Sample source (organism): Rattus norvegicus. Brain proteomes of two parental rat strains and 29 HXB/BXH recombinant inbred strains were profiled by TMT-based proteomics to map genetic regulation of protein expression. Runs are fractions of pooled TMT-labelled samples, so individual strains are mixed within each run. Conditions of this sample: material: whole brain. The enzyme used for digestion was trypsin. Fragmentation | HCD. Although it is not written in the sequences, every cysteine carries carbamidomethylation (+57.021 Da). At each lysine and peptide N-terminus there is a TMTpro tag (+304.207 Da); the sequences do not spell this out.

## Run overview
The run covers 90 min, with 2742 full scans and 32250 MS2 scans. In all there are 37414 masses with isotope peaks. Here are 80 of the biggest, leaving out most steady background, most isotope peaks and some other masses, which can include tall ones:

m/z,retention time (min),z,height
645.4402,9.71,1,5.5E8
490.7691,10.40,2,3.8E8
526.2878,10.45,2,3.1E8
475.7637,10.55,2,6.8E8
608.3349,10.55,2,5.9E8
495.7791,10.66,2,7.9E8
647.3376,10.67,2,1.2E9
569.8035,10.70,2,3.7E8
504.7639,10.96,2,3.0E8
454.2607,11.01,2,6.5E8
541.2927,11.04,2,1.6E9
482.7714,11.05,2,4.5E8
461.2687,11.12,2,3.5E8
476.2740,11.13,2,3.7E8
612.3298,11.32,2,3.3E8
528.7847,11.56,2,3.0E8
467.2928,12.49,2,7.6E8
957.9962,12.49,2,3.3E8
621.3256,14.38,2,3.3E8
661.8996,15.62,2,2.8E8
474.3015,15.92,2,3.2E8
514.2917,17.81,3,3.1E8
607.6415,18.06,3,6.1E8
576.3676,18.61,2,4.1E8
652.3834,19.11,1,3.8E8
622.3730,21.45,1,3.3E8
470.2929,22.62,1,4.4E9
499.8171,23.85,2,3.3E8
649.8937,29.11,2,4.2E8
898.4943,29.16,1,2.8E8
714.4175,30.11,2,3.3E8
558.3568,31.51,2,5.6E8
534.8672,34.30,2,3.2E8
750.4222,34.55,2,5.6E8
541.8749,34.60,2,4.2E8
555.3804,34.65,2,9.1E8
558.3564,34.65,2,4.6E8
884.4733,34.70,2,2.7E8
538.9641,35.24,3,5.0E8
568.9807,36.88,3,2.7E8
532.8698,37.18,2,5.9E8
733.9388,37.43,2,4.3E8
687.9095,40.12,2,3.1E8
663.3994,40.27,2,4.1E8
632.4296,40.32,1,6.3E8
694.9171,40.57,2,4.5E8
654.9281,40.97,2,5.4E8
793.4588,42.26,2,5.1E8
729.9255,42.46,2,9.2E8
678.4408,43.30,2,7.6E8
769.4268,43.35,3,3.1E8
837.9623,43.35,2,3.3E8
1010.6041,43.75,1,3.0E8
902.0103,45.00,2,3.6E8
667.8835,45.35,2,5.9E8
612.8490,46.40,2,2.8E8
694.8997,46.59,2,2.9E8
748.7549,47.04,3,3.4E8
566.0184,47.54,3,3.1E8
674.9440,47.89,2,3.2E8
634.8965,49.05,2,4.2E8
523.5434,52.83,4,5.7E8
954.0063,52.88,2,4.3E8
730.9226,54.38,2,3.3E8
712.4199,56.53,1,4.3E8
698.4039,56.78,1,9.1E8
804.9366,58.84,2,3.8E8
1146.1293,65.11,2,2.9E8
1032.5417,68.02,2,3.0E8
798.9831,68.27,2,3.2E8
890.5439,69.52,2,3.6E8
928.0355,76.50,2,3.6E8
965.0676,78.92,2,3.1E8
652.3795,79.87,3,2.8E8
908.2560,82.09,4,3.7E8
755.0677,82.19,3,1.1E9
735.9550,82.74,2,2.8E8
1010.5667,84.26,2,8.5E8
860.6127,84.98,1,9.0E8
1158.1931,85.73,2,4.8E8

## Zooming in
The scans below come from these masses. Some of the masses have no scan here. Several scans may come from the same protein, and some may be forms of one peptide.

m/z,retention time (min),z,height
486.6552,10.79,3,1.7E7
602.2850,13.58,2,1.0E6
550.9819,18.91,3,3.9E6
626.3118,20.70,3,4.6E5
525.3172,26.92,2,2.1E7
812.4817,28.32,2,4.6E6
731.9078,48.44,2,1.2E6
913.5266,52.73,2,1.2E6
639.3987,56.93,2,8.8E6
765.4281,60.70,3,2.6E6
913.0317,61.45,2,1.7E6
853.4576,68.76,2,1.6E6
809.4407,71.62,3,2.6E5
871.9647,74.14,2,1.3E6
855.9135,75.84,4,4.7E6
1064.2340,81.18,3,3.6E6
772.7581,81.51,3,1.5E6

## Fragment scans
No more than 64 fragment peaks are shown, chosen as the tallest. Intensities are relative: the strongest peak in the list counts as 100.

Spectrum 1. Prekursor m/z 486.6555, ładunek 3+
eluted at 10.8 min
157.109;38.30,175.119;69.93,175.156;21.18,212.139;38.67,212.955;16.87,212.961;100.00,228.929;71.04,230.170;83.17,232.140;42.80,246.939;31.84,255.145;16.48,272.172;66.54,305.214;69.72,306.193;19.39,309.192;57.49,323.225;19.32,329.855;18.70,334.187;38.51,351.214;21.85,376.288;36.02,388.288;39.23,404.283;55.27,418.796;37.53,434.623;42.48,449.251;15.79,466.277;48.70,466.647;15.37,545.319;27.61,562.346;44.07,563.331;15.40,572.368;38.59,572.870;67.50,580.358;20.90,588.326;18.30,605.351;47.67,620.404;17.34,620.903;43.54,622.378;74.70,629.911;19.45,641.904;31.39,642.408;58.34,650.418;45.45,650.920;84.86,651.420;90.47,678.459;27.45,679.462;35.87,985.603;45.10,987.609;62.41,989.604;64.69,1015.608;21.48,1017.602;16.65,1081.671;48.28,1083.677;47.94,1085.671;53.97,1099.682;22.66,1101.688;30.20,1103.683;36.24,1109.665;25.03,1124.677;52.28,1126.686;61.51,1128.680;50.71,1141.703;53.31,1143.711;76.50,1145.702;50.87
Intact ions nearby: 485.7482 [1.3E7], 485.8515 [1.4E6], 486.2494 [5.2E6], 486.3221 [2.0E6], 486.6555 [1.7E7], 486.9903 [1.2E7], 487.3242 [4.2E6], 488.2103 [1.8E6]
Hits: {"VKPPRPR": "very likely, 90%"}
From: Band 4.1-like protein 1 (Epb41l1, Q9WTP0)
Peak identities:
- 157.109: y1-H2O
- 175.119: y1
- 255.145: y2-NH3
- 272.172: y2
- 305.214: tag ion
- 376.288: a1
- 404.283: b1
- 418.796: b2²⁺
- 605.351: y5-NH3
- 622.378: y5

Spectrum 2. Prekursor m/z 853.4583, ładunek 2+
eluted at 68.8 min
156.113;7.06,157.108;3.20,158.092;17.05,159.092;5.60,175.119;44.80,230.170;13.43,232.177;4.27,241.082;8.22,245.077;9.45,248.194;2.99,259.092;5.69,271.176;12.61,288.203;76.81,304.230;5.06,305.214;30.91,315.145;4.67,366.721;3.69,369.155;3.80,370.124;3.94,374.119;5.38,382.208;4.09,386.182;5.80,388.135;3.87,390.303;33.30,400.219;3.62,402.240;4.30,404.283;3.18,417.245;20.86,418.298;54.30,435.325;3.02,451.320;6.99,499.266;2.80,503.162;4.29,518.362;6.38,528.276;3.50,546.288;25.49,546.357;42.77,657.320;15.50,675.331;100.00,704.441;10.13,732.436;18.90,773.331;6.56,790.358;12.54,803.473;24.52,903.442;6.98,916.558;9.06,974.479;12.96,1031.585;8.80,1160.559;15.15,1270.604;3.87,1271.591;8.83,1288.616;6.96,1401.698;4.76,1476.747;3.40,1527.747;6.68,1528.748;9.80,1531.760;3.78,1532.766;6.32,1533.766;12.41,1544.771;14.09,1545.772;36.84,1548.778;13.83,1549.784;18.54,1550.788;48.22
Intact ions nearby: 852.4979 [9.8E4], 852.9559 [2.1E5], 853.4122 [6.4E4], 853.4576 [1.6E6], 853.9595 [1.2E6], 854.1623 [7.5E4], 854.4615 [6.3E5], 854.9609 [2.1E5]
Hits: {"LQWAIDEEELR": "near certain, 99%"}
From: PH and SEC7 domain-containing protein 1 (Psd, Q9ESQ7)
Peak identities:
- 157.108: y1-H2O
- 158.092: y1-NH3
- 159.092: immonium W
- 175.119: y1
- 241.082: int EE-H2O
- 245.077: int DE
- 259.092: int EE
- 271.176: y2-NH3
- 288.203: y2
- 305.214: tag ion
- 315.145: int QW
- 370.124: int EEE-H2O
- 374.119: int DEE
- 386.182: int QWA
- 388.135: int EEE
- 390.303: a1
- 400.219: y3-NH3
- 417.245: y3
- 418.298: b1
- 499.266: int QWAI
- 503.162: int DEEE
- 518.362: a2
- 528.276: y4-H2O
- 546.288: y4
- 546.357: b2
- 657.320: y5-H2O
- 675.331: y5
- 704.441: a3
- 732.436: b3
- 773.331: y6-NH3
- 790.358: y6
- 803.473: b4
- 903.442: y7
- 916.558: b5
- 974.479: y8
- 1031.585: b6
- 1160.559: y9
- 1270.604: y10-H2O
- 1271.591: y10-NH3
- 1288.616: y10

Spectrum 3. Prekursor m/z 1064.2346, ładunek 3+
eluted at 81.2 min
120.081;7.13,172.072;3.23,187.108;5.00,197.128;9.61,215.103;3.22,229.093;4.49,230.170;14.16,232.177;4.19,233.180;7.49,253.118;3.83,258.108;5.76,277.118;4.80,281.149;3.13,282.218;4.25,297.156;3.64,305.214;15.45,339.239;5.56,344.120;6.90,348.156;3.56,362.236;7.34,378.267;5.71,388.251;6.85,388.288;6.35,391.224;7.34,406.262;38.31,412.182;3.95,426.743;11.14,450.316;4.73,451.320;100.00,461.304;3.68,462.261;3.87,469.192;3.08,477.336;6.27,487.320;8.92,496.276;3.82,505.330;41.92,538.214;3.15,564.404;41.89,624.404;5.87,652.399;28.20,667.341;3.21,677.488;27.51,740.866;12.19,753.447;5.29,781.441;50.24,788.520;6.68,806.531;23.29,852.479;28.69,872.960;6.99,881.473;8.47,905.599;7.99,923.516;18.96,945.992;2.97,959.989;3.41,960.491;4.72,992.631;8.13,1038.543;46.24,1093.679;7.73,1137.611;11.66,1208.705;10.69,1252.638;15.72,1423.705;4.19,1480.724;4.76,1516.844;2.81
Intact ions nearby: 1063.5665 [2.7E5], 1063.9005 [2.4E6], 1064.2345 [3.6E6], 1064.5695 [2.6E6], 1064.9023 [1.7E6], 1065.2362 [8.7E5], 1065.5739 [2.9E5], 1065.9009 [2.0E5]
Hits: {"TVFEAADVDGNGIM(+15.99)LEDTSVELIK": "very likely, 90%"}
From: Inactive phospholipase C-like protein 1 (Plcl1, Q62688)
Peak identities:
- 120.081: immonium F
- 172.072: int GN
- 187.108: int SV
- 215.103: int DV
- 229.093: int GNG
- 258.108: int AAD
- 277.118: int FE
- 305.214: tag ion
- 344.120: int DGNG
- 348.156: int FEA
- 378.267: a1
- 406.262: b1
- 451.320: y1
- 477.336: a2
- 487.320: b2-H2O
- 505.330: b2
- 564.404: y2
- 624.404: a3
- 652.399: b3
- 677.488: y3
- 753.447: a4
- 781.441: b4
- 788.520: y4-H2O
- 806.531: y4
- 852.479: b5
- 905.599: y5
- 923.516: b6
- 992.631: y6
- 1038.543: b7
- 1093.679: y7
- 1137.611: b8
- 1208.705: y8
- 1252.638: b9
- 1423.705: b11
- 1480.724: b12

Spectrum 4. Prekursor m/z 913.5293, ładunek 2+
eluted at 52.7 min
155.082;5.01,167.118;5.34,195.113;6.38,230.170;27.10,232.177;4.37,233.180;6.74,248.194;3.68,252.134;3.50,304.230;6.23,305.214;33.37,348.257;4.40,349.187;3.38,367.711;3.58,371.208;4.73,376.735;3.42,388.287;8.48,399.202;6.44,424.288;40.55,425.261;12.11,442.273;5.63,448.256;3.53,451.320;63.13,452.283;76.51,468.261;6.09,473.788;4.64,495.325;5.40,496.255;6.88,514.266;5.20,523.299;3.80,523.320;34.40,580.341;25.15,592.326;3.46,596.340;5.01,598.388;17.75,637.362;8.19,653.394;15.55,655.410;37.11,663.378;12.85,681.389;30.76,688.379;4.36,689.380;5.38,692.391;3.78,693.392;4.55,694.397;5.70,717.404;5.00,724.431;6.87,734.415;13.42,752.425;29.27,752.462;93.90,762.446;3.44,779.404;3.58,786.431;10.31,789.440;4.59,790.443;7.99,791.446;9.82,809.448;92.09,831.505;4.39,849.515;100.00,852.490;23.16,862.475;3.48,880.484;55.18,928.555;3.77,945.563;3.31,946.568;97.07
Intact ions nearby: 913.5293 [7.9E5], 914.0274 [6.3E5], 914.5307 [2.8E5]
Hits: {"FAGTAGAPPPGFK": "near certain, 99%"}
From: Store-operated calcium entry-associated regulatory factor (Saraf, Q6AYN2)
Peak identities:
- 155.082: int PG
- 167.118: int PP-CO
- 195.113: int PP
- 252.134: int PPG
- 305.214: tag ion
- 349.187: int PPPG
- 399.202: int PPGF
- 424.288: a1
- 451.320: y1
- 452.283: b1
- 473.788: y6²⁺
- 495.325: a2
- 496.255: int PPPGF
- 523.320: b2
- 580.341: b3
- 598.388: y2
- 653.394: a4
- 655.410: y3
- 663.378: b4-H2O
- 681.389: b4
- 724.431: a5
- 734.415: b5-H2O
- 752.425: b5
- 752.462: y4
- 809.448: b6
- 849.515: y5
- 852.490: a7
- 862.475: b7-H2O
- 880.484: b7
- 946.568: y6

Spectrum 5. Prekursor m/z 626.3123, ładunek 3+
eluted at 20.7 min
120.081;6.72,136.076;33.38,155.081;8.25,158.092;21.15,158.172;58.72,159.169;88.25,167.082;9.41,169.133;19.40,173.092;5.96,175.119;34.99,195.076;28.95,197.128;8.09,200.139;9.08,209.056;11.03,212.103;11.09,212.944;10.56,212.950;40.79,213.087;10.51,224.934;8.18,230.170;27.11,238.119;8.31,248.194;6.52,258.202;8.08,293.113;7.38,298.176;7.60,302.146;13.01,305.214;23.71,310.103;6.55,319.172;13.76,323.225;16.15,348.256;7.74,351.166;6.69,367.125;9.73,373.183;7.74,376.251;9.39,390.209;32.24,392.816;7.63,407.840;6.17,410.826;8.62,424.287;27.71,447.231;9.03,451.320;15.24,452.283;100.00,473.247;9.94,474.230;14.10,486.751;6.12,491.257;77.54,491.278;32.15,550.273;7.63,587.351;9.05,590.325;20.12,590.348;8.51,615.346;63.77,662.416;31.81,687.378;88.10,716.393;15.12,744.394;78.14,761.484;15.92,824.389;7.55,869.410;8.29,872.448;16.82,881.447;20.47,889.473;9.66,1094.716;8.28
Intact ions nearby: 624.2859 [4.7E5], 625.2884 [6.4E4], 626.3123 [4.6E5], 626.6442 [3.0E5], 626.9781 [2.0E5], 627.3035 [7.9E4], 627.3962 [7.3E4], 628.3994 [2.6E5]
Hits: {"FYEQM(+15.99)NGPVTAGSR": "near certain, 99%"}
From: Elongation factor 1-delta (Eef1d, Q68FR9)
Peak identities:
- 120.081: immonium F
- 136.076: immonium Y
- 155.081: int GP
- 158.092: y1-NH3
- 169.133: int PV-CO
- 173.092: int TA
- 175.119: y1
- 197.128: int PV
- 293.113: int YE
- 298.176: int PVT
- 302.146: y3-NH3
- 305.214: tag ion
- 319.172: y3
- 373.183: y4-NH3
- 390.209: y4
- 424.287: a1
- 452.283: b1
- 473.247: y5-H2O
- 474.230: y5-NH3
- 491.257: y5
- 587.351: a2
- 590.325: y6
- 615.346: b2
- 687.378: y7
- 716.393: a3
- 744.394: b3
- 872.448: b4

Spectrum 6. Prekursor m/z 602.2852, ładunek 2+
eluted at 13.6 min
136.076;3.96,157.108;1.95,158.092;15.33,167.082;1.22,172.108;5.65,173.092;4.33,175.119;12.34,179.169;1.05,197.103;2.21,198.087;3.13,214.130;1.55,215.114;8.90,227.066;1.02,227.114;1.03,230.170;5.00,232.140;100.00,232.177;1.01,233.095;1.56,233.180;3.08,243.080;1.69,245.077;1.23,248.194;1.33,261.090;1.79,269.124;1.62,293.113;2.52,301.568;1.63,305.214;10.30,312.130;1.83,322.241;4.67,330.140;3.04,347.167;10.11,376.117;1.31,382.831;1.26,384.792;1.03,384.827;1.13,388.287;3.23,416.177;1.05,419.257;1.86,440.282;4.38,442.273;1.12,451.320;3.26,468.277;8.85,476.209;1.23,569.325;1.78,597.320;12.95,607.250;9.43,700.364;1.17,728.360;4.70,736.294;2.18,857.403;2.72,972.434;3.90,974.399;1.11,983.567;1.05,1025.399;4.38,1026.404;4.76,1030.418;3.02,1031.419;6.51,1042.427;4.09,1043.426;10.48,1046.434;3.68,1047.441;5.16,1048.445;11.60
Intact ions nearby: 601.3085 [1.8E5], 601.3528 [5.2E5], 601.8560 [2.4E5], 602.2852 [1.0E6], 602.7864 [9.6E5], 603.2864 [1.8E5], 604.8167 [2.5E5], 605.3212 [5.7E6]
Hits: {"YEMEDGR": "near certain, 99%"}
From: Adenylate cyclase type 9 (Adcy9, M0R5U4)
Peak identities:
- 136.076: immonium Y
- 157.108: y1-H2O
- 158.092: y1-NH3
- 175.119: y1
- 214.130: y2-H2O
- 215.114: y2-NH3
- 227.066: int ED-H2O
- 232.140: y2
- 233.095: int EM-CO
- 243.080: int EM-H2O
- 245.077: int ED
- 261.090: int EM
- 305.214: tag ion
- 330.140: y3-NH3
- 347.167: y3
- 376.117: int MED
- 440.282: a1
- 468.277: b1
- 476.209: y4
- 569.325: a2
- 597.320: b2
- 607.250: y5
- 700.364: a3
- 728.360: b3
- 736.294: y6
- 857.403: b4
- 972.434: b5

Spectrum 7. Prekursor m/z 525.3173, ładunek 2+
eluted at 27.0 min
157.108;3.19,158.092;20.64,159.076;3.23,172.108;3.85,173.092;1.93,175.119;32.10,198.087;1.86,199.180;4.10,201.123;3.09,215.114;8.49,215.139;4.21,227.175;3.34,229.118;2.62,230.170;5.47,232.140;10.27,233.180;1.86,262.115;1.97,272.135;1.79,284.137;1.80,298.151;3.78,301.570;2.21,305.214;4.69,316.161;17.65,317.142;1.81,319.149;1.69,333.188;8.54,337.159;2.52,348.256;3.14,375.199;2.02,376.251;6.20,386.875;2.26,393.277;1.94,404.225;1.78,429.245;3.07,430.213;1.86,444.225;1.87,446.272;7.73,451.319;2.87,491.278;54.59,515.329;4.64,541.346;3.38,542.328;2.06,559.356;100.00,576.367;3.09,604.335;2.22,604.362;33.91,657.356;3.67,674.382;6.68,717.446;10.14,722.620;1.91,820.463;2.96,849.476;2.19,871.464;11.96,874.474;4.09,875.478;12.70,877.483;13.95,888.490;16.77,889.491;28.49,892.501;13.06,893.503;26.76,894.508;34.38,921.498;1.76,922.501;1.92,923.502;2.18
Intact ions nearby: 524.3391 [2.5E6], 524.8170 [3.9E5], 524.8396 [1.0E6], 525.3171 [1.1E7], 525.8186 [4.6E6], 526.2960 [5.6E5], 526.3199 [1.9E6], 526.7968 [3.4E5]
Hits: {"ADIITGR": "near certain, 98%"}
From: Band 4.1-like protein 1 (Epb41l1, Q9WTP0)
Peak identities:
- 157.108: y1-H2O
- 158.092: y1-NH3
- 159.076: int TG
- 175.119: y1
- 199.180: int II-CO
- 201.123: int DI-CO
- 215.114: y2-NH3
- 215.139: int IT
- 227.175: int II
- 229.118: int DI
- 232.140: y2
- 305.214: tag ion
- 316.161: y3-NH3
- 333.188: y3
- 348.256: a1
- 376.251: b1
- 429.245: y4-NH3
- 446.272: y4
- 491.278: b2
- 541.346: y5-H2O
- 542.328: y5-NH3
- 559.356: y5
- 576.367: a3
- 604.362: b3
- 657.356: y6-NH3
- 674.382: y6
- 717.446: b4

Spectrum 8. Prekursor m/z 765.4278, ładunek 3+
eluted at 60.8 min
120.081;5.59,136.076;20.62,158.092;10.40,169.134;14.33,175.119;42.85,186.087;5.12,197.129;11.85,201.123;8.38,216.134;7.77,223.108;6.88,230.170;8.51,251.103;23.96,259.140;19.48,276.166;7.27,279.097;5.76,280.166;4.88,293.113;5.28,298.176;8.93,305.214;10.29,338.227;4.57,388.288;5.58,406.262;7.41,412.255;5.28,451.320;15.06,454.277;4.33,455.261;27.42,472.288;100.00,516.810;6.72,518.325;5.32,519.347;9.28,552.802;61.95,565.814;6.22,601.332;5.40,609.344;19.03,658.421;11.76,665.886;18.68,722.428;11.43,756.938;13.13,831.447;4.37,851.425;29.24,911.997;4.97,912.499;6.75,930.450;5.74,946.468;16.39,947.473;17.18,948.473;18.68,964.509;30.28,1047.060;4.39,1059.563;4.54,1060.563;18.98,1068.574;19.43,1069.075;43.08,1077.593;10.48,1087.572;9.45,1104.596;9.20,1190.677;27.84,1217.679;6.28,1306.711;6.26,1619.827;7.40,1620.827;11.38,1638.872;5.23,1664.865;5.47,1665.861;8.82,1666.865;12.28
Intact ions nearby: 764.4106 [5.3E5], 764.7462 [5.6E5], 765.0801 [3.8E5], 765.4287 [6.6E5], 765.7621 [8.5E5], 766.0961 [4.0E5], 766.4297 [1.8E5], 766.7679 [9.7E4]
Hits: {"TLRGQEDLILSYEPVTR": "near certain, 99%"}
From: Disks large homolog 2 (Dlg2, Q63622)
Peak identities:
- 136.076: immonium Y
- 158.092: y1-NH3
- 169.134: int PV-CO
- 175.119: y1
- 186.087: int GQ
- 197.129: int PV
- 201.123: int LS
- 223.108: int SY-CO
- 251.103: int SY
- 259.140: y2-NH3
- 276.166: y2
- 280.166: int PVT-H2O
- 293.113: int YE
- 298.176: int PVT
- 305.214: tag ion
- 338.227: b3²⁺
- 406.262: b1
- 454.277: y4-H2O
- 455.261: y4-NH3
- 472.288: y4
- 519.347: b2
- 552.802: b7²⁺
- 601.332: y5
- 609.344: b8²⁺
- 658.421: b3-NH3
- 665.886: b9²⁺
- 722.428: b10²⁺
- 756.938: b11-H2O²⁺
- 851.425: y7
- 911.997: b13²⁺
- 912.499: b13²⁺ M+1
- 964.509: y8
- 1077.593: y9
- 1087.572: b7-NH3
- 1104.596: b7
- 1190.677: y10
- 1217.679: b8
- 1619.827: y14
- 1620.827: y14 M+1

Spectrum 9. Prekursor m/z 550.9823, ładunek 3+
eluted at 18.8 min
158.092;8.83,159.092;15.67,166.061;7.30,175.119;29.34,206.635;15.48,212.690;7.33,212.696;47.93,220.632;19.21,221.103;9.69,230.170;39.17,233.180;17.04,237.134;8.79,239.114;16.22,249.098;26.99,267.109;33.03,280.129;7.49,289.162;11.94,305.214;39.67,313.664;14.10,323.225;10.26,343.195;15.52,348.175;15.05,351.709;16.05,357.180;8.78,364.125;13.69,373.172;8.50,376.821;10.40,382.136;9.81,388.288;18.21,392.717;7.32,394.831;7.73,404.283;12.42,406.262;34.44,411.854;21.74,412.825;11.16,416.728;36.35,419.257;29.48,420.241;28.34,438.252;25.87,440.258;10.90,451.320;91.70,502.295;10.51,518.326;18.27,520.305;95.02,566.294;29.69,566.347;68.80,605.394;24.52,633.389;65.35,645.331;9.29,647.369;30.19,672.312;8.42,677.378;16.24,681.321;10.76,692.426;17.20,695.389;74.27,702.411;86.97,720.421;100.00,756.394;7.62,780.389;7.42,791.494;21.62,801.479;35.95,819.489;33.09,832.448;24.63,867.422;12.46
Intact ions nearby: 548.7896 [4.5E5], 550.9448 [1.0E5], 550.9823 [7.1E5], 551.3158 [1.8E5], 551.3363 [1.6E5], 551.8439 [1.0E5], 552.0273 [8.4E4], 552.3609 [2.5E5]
Hits: {"TNLSVHEDK": "near certain, 99%"}
From: Kinesin-1 heavy chain (Kif5b, Q2PQA9) (or a close relative)
Peak identities:
- 237.134: int VH
- 239.114: int HE-CO
- 249.098: int HE-H2O
- 267.109: int HE
- 305.214: tag ion
- 364.125: int HED-H2O
- 382.136: int HED
- 406.262: b1
- 416.728: y4²⁺
- 451.320: y1
- 502.295: b2-H2O
- 520.305: b2
- 566.347: y2
- 605.394: a3
- 633.389: b3
- 677.378: y3-H2O
- 692.426: a4
- 695.389: y3
- 702.411: b4-H2O
- 720.421: b4
- 791.494: a5
- 801.479: b5-H2O
- 819.489: b5
- 832.448: y4

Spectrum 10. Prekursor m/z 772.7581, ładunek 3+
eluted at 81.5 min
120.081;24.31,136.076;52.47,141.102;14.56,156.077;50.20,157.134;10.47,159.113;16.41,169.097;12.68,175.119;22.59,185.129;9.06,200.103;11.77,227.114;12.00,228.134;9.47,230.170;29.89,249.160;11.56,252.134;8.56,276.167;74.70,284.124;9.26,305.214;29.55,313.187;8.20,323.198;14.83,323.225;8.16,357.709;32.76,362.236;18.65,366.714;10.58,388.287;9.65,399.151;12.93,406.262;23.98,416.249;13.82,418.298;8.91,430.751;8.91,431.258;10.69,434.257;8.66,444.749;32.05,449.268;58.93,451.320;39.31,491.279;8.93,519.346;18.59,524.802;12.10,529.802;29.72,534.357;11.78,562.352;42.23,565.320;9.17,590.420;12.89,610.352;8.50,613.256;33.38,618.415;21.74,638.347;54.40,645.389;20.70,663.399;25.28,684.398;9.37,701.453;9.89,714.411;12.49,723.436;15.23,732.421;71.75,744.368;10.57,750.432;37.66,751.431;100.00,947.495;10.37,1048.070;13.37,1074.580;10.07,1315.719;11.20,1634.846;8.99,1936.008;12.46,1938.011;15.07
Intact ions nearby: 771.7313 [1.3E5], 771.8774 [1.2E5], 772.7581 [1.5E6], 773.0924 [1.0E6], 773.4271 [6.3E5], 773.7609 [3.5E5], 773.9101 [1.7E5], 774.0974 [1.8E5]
Hits: {"TLVM(+15.99)AVYDFDRFSK": "very likely, 90%"}
From: Synaptotagmin-1 (Syt1, P21707)
Peak identities:
- 120.081: immonium F
- 136.076: immonium Y
- 305.214: tag ion
- 406.262: b1
- 451.320: y1
- 519.346: b2
- 590.420: a3
- 618.415: b3
- 701.453: b4-CH4SO
- 947.495: y13-NH3²⁺
- 1634.846: y11-CH4SO

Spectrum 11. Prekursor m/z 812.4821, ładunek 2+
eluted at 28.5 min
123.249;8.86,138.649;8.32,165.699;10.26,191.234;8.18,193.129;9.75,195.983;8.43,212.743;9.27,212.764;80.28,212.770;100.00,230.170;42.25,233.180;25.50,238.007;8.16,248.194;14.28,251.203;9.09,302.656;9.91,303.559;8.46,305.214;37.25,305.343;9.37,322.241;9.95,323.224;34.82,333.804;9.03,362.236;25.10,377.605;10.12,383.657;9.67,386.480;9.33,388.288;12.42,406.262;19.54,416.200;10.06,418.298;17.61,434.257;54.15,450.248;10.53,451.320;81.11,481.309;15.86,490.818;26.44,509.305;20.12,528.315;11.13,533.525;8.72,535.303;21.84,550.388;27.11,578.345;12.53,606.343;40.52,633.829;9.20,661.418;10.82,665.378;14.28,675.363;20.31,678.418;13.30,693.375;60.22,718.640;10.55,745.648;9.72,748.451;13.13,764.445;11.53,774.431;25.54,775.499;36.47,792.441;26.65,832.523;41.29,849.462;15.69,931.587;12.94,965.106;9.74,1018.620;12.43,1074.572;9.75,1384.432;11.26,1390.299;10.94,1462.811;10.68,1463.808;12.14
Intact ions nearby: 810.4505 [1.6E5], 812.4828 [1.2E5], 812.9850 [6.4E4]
Hits: {"ETASVGPQVK": "near certain, 99%"}
From: Zinc finger CCCH domain-containing protein 18 (Zc3h18, Q6TQE1)
Peak identities:
- 305.214: tag ion
- 406.262: a1
- 434.257: b1
- 451.320: y1
- 535.303: b2
- 550.388: y2
- 578.345: a3
- 606.343: b3
- 661.418: y3-NH3
- 665.378: a4
- 675.363: b4-H2O
- 693.375: b4
- 764.445: a5
- 774.431: b5-H2O
- 775.499: y4
- 792.441: b5
- 832.523: y5
- 849.462: b6
- 931.587: y6
- 1018.620: y7
- 1074.572: b8

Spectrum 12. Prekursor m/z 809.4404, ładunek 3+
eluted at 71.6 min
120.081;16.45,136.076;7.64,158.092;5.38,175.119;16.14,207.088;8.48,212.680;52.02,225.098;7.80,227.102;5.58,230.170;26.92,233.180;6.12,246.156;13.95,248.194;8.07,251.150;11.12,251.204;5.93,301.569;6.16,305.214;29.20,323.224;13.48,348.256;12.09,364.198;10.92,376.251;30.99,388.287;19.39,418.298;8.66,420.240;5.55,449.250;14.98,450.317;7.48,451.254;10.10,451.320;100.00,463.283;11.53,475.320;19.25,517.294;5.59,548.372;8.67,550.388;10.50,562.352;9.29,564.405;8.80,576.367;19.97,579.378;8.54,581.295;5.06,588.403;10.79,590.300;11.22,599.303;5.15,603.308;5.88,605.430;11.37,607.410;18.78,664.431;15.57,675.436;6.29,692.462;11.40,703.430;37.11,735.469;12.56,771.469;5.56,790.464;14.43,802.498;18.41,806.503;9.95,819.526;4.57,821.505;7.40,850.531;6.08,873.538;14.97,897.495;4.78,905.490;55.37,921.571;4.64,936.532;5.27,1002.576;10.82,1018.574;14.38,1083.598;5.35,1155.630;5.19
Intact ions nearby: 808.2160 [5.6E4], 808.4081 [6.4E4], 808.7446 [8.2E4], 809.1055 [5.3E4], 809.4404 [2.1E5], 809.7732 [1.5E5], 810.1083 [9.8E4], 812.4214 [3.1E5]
Hits: {"ASIVDDIHSTFDELQK": "near certain, 99%"}
From: Tripartite motif-containing protein 2 (Trim2, D3ZQG6)
Peak identities:
- 120.081: immonium F
- 305.214: tag ion
- 348.256: a1
- 376.251: b1
- 451.320: y1
- 463.283: b2
- 548.372: a3
- 562.352: y2-NH3
- 576.367: b3
- 579.378: y2
- 675.436: b4
- 692.462: y3
- 790.464: b5
- 821.505: y4
- 905.490: b6
- 936.532: y5
- 1018.574: b7
- 1083.598: y6
- 1155.630: b8

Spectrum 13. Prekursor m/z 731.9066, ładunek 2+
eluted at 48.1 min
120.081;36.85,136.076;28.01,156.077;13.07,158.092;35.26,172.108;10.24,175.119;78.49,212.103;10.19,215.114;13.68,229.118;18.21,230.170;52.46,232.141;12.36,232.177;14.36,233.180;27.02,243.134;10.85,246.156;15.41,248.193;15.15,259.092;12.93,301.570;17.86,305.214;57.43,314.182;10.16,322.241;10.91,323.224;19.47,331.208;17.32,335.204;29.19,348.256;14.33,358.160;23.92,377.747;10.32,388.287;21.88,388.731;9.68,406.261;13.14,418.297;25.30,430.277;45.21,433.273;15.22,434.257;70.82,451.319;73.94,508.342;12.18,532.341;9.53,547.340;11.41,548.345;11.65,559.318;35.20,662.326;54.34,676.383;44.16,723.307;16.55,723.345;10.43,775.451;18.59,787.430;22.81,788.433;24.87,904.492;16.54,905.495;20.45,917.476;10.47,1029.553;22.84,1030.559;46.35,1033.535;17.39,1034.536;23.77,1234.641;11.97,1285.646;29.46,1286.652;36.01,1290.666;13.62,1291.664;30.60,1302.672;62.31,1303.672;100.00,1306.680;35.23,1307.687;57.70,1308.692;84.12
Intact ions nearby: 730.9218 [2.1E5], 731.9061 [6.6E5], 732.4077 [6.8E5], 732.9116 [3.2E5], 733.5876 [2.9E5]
Hits: {"EIEVEEVVGR": "near certain, 99%"}
From: Mitogen-activated protein kinase kinase kinase 7 (Map3k7, P0C8E4)
Peak identities:
- 158.092: y1-NH3
- 175.119: y1
- 215.114: y2-NH3
- 232.141: y2
- 305.214: tag ion
- 314.182: y3-NH3
- 331.208: y3
- 358.160: int EVE
- 406.261: a1
- 430.277: y4
- 434.257: b1
- 547.340: b2
- 559.318: y5
- 676.383: b3
- 775.451: b4
- 787.430: y7
- 904.492: b5
- 1029.553: y9
- 1033.535: b6

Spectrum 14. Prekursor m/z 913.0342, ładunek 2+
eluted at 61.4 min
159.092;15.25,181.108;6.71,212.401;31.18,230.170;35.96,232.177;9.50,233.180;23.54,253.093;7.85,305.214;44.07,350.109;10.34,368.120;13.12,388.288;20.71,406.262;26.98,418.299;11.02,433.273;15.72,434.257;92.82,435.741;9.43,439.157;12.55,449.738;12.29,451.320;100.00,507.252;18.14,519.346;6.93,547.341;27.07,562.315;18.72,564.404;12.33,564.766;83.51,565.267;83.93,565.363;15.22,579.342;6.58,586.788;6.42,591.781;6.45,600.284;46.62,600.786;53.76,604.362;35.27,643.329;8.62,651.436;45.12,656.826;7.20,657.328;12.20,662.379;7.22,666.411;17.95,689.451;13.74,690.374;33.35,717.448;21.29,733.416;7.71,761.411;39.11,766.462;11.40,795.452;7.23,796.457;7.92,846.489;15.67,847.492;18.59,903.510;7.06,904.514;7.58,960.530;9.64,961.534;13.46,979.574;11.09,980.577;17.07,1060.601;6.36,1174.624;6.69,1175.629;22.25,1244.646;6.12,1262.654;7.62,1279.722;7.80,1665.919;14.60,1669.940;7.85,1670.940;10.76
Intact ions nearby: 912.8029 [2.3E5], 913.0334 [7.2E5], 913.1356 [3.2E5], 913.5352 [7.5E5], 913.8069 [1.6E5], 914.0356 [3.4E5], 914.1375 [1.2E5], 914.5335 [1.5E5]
Hits: {"ELGLEGGVDSLK": "near certain, 99%"}
From: DnaJ heat shock protein family (Hsp40) member C9 (Dnajc9, A0ABK0KXH0)
Peak identities:
- 305.214: tag ion
- 406.262: a1
- 434.257: b1
- 451.320: y1
- 519.346: a2
- 547.341: b2
- 564.404: y2
- 604.362: b3
- 651.436: y3
- 689.451: a4
- 717.448: b4
- 766.462: y4
- 846.489: b5
- 903.510: b6
- 904.514: p-NH3²⁺
- 960.530: b7
- 979.574: y7
- 1174.624: b9

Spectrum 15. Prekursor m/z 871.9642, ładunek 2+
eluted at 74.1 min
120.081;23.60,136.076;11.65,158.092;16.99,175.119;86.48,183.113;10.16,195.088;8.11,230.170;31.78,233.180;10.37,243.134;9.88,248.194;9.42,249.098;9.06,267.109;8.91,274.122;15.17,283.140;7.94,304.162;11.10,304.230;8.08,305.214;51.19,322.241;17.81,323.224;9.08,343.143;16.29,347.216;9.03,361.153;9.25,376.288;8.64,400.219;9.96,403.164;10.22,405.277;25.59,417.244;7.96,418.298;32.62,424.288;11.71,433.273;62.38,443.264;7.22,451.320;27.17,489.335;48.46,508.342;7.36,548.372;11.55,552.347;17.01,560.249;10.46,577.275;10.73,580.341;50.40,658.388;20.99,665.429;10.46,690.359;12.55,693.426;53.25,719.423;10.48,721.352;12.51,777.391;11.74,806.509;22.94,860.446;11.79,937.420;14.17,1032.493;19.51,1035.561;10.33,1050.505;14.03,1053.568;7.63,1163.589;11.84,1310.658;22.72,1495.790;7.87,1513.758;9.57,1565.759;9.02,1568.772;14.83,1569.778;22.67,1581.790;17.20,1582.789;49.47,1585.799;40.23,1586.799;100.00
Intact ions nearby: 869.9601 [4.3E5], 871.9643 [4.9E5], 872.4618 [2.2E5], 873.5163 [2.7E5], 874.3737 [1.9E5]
Hits: {"QFLICSICLER": "near certain, 99%"}
From: Tripartite motif-containing protein 2 (Trim2, D3ZQG6)
Peak identities:
- 120.081: immonium F
- 158.092: y1-NH3
- 175.119: y1
- 243.134: int LE
- 274.122: int IC
- 304.162: y2
- 305.214: tag ion
- 343.143: int ICS-H2O
- 361.153: int ICS
- 400.219: y3-NH3
- 403.164: int CLE
- 405.277: a1
- 417.244: y3
- 433.273: b1
- 552.347: a2
- 560.249: y4-NH3
- 577.275: y4
- 580.341: b2
- 665.429: a3
- 690.359: y5
- 693.426: b3
- 777.391: y6
- 806.509: b4
- 937.420: y7
- 1032.493: y8-H2O
- 1035.561: b6-H2O
- 1050.505: y8
- 1053.568: b6
- 1163.589: y9
- 1310.658: y10

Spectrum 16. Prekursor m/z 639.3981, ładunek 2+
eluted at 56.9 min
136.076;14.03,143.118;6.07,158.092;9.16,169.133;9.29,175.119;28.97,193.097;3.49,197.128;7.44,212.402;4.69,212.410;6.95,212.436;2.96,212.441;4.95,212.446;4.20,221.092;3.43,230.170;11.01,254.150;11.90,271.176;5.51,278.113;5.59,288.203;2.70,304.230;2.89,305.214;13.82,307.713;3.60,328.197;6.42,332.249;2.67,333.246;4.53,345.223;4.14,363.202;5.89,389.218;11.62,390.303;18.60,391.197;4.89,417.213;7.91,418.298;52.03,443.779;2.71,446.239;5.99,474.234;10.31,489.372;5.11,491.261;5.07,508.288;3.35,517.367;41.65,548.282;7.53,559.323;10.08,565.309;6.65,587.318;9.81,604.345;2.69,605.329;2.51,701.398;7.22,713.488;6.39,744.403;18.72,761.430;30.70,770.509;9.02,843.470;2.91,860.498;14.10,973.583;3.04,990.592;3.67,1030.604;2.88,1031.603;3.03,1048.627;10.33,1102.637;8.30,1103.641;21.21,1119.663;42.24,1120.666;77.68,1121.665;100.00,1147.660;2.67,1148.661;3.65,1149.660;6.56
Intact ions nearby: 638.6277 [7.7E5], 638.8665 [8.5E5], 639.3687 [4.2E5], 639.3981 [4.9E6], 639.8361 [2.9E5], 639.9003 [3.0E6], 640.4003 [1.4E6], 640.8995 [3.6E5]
Hits: {"LVPVGYGIR": "near certain, 99%"}
From: Elongation factor 1-delta (Eef1d, Q68FR9)
Peak identities:
- 136.076: immonium Y
- 158.092: y1-NH3
- 175.119: y1
- 254.150: int PVG
- 271.176: y2-NH3
- 278.113: int GYG
- 288.203: y2
- 305.214: tag ion
- 328.197: y3-NH3
- 345.223: y3
- 390.303: a1
- 391.197: int GYGI
- 417.213: int PVGY
- 418.298: b1
- 474.234: int PVGYG
- 489.372: a2
- 491.261: y4-NH3
- 508.288: y4
- 517.367: b2
- 548.282: y5-NH3
- 565.309: y5
- 587.318: int PVGYGI
- 713.488: b4
- 744.403: y7-NH3
- 761.430: y7
- 770.509: b5
- 843.470: y8-NH3
- 860.498: y8
- 990.592: b7

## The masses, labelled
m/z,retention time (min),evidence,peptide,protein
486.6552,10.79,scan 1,VKPPRPR,Epb41l1
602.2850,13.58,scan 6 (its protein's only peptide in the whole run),YEMEDGR,Adcy9 (rests on one peptide)
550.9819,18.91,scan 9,TNLSVHEDK,Kif5b (or a close relative)
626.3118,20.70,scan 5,FYEQM(+15.99)NGPVTAGSR,Eef1d
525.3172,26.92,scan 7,ADIITGR,Epb41l1
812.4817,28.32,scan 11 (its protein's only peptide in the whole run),ETASVGPQVK,Zc3h18 (rests on one peptide)
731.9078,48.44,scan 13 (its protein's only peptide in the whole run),EIEVEEVVGR,Map3k7 (rests on one peptide)
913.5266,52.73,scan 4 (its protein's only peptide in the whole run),FAGTAGAPPPGFK,Saraf (rests on one peptide)
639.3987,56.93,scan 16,LVPVGYGIR,Eef1d
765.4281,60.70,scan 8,TLRGQEDLILSYEPVTR,Dlg2
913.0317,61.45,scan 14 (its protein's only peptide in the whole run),ELGLEGGVDSLK,Dnajc9 (rests on one peptide)
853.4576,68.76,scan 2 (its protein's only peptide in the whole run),LQWAIDEEELR,Psd (rests on one peptide)
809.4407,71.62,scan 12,ASIVDDIHSTFDELQK,Trim2
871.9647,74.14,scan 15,QFLICSICLER,Trim2
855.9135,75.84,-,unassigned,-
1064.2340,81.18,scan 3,TVFEAADVDGNGIM(+15.99)LEDTSVELIK,Plcl1
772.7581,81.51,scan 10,TLVM(+15.99)AVYDFDRFSK,Syt1

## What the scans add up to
- Scans 1 and 7: 2 peptides of Band 4.1-like protein 1 (Epb41l1, Q9WTP0). These scans cover residues 198-204 and 568-574 of its 879 residues.
- Scans 5 and 16: 2 peptides of Elongation factor 1-delta (Eef1d, Q68FR9). These scans cover residues 25-38 and 233-241 of its 281 residues.
- Scans 12 and 15: 2 peptides of Tripartite motif-containing protein 2 (Trim2, D3ZQG6). These scans cover residues 19-29 and 198-213 of its 744 residues.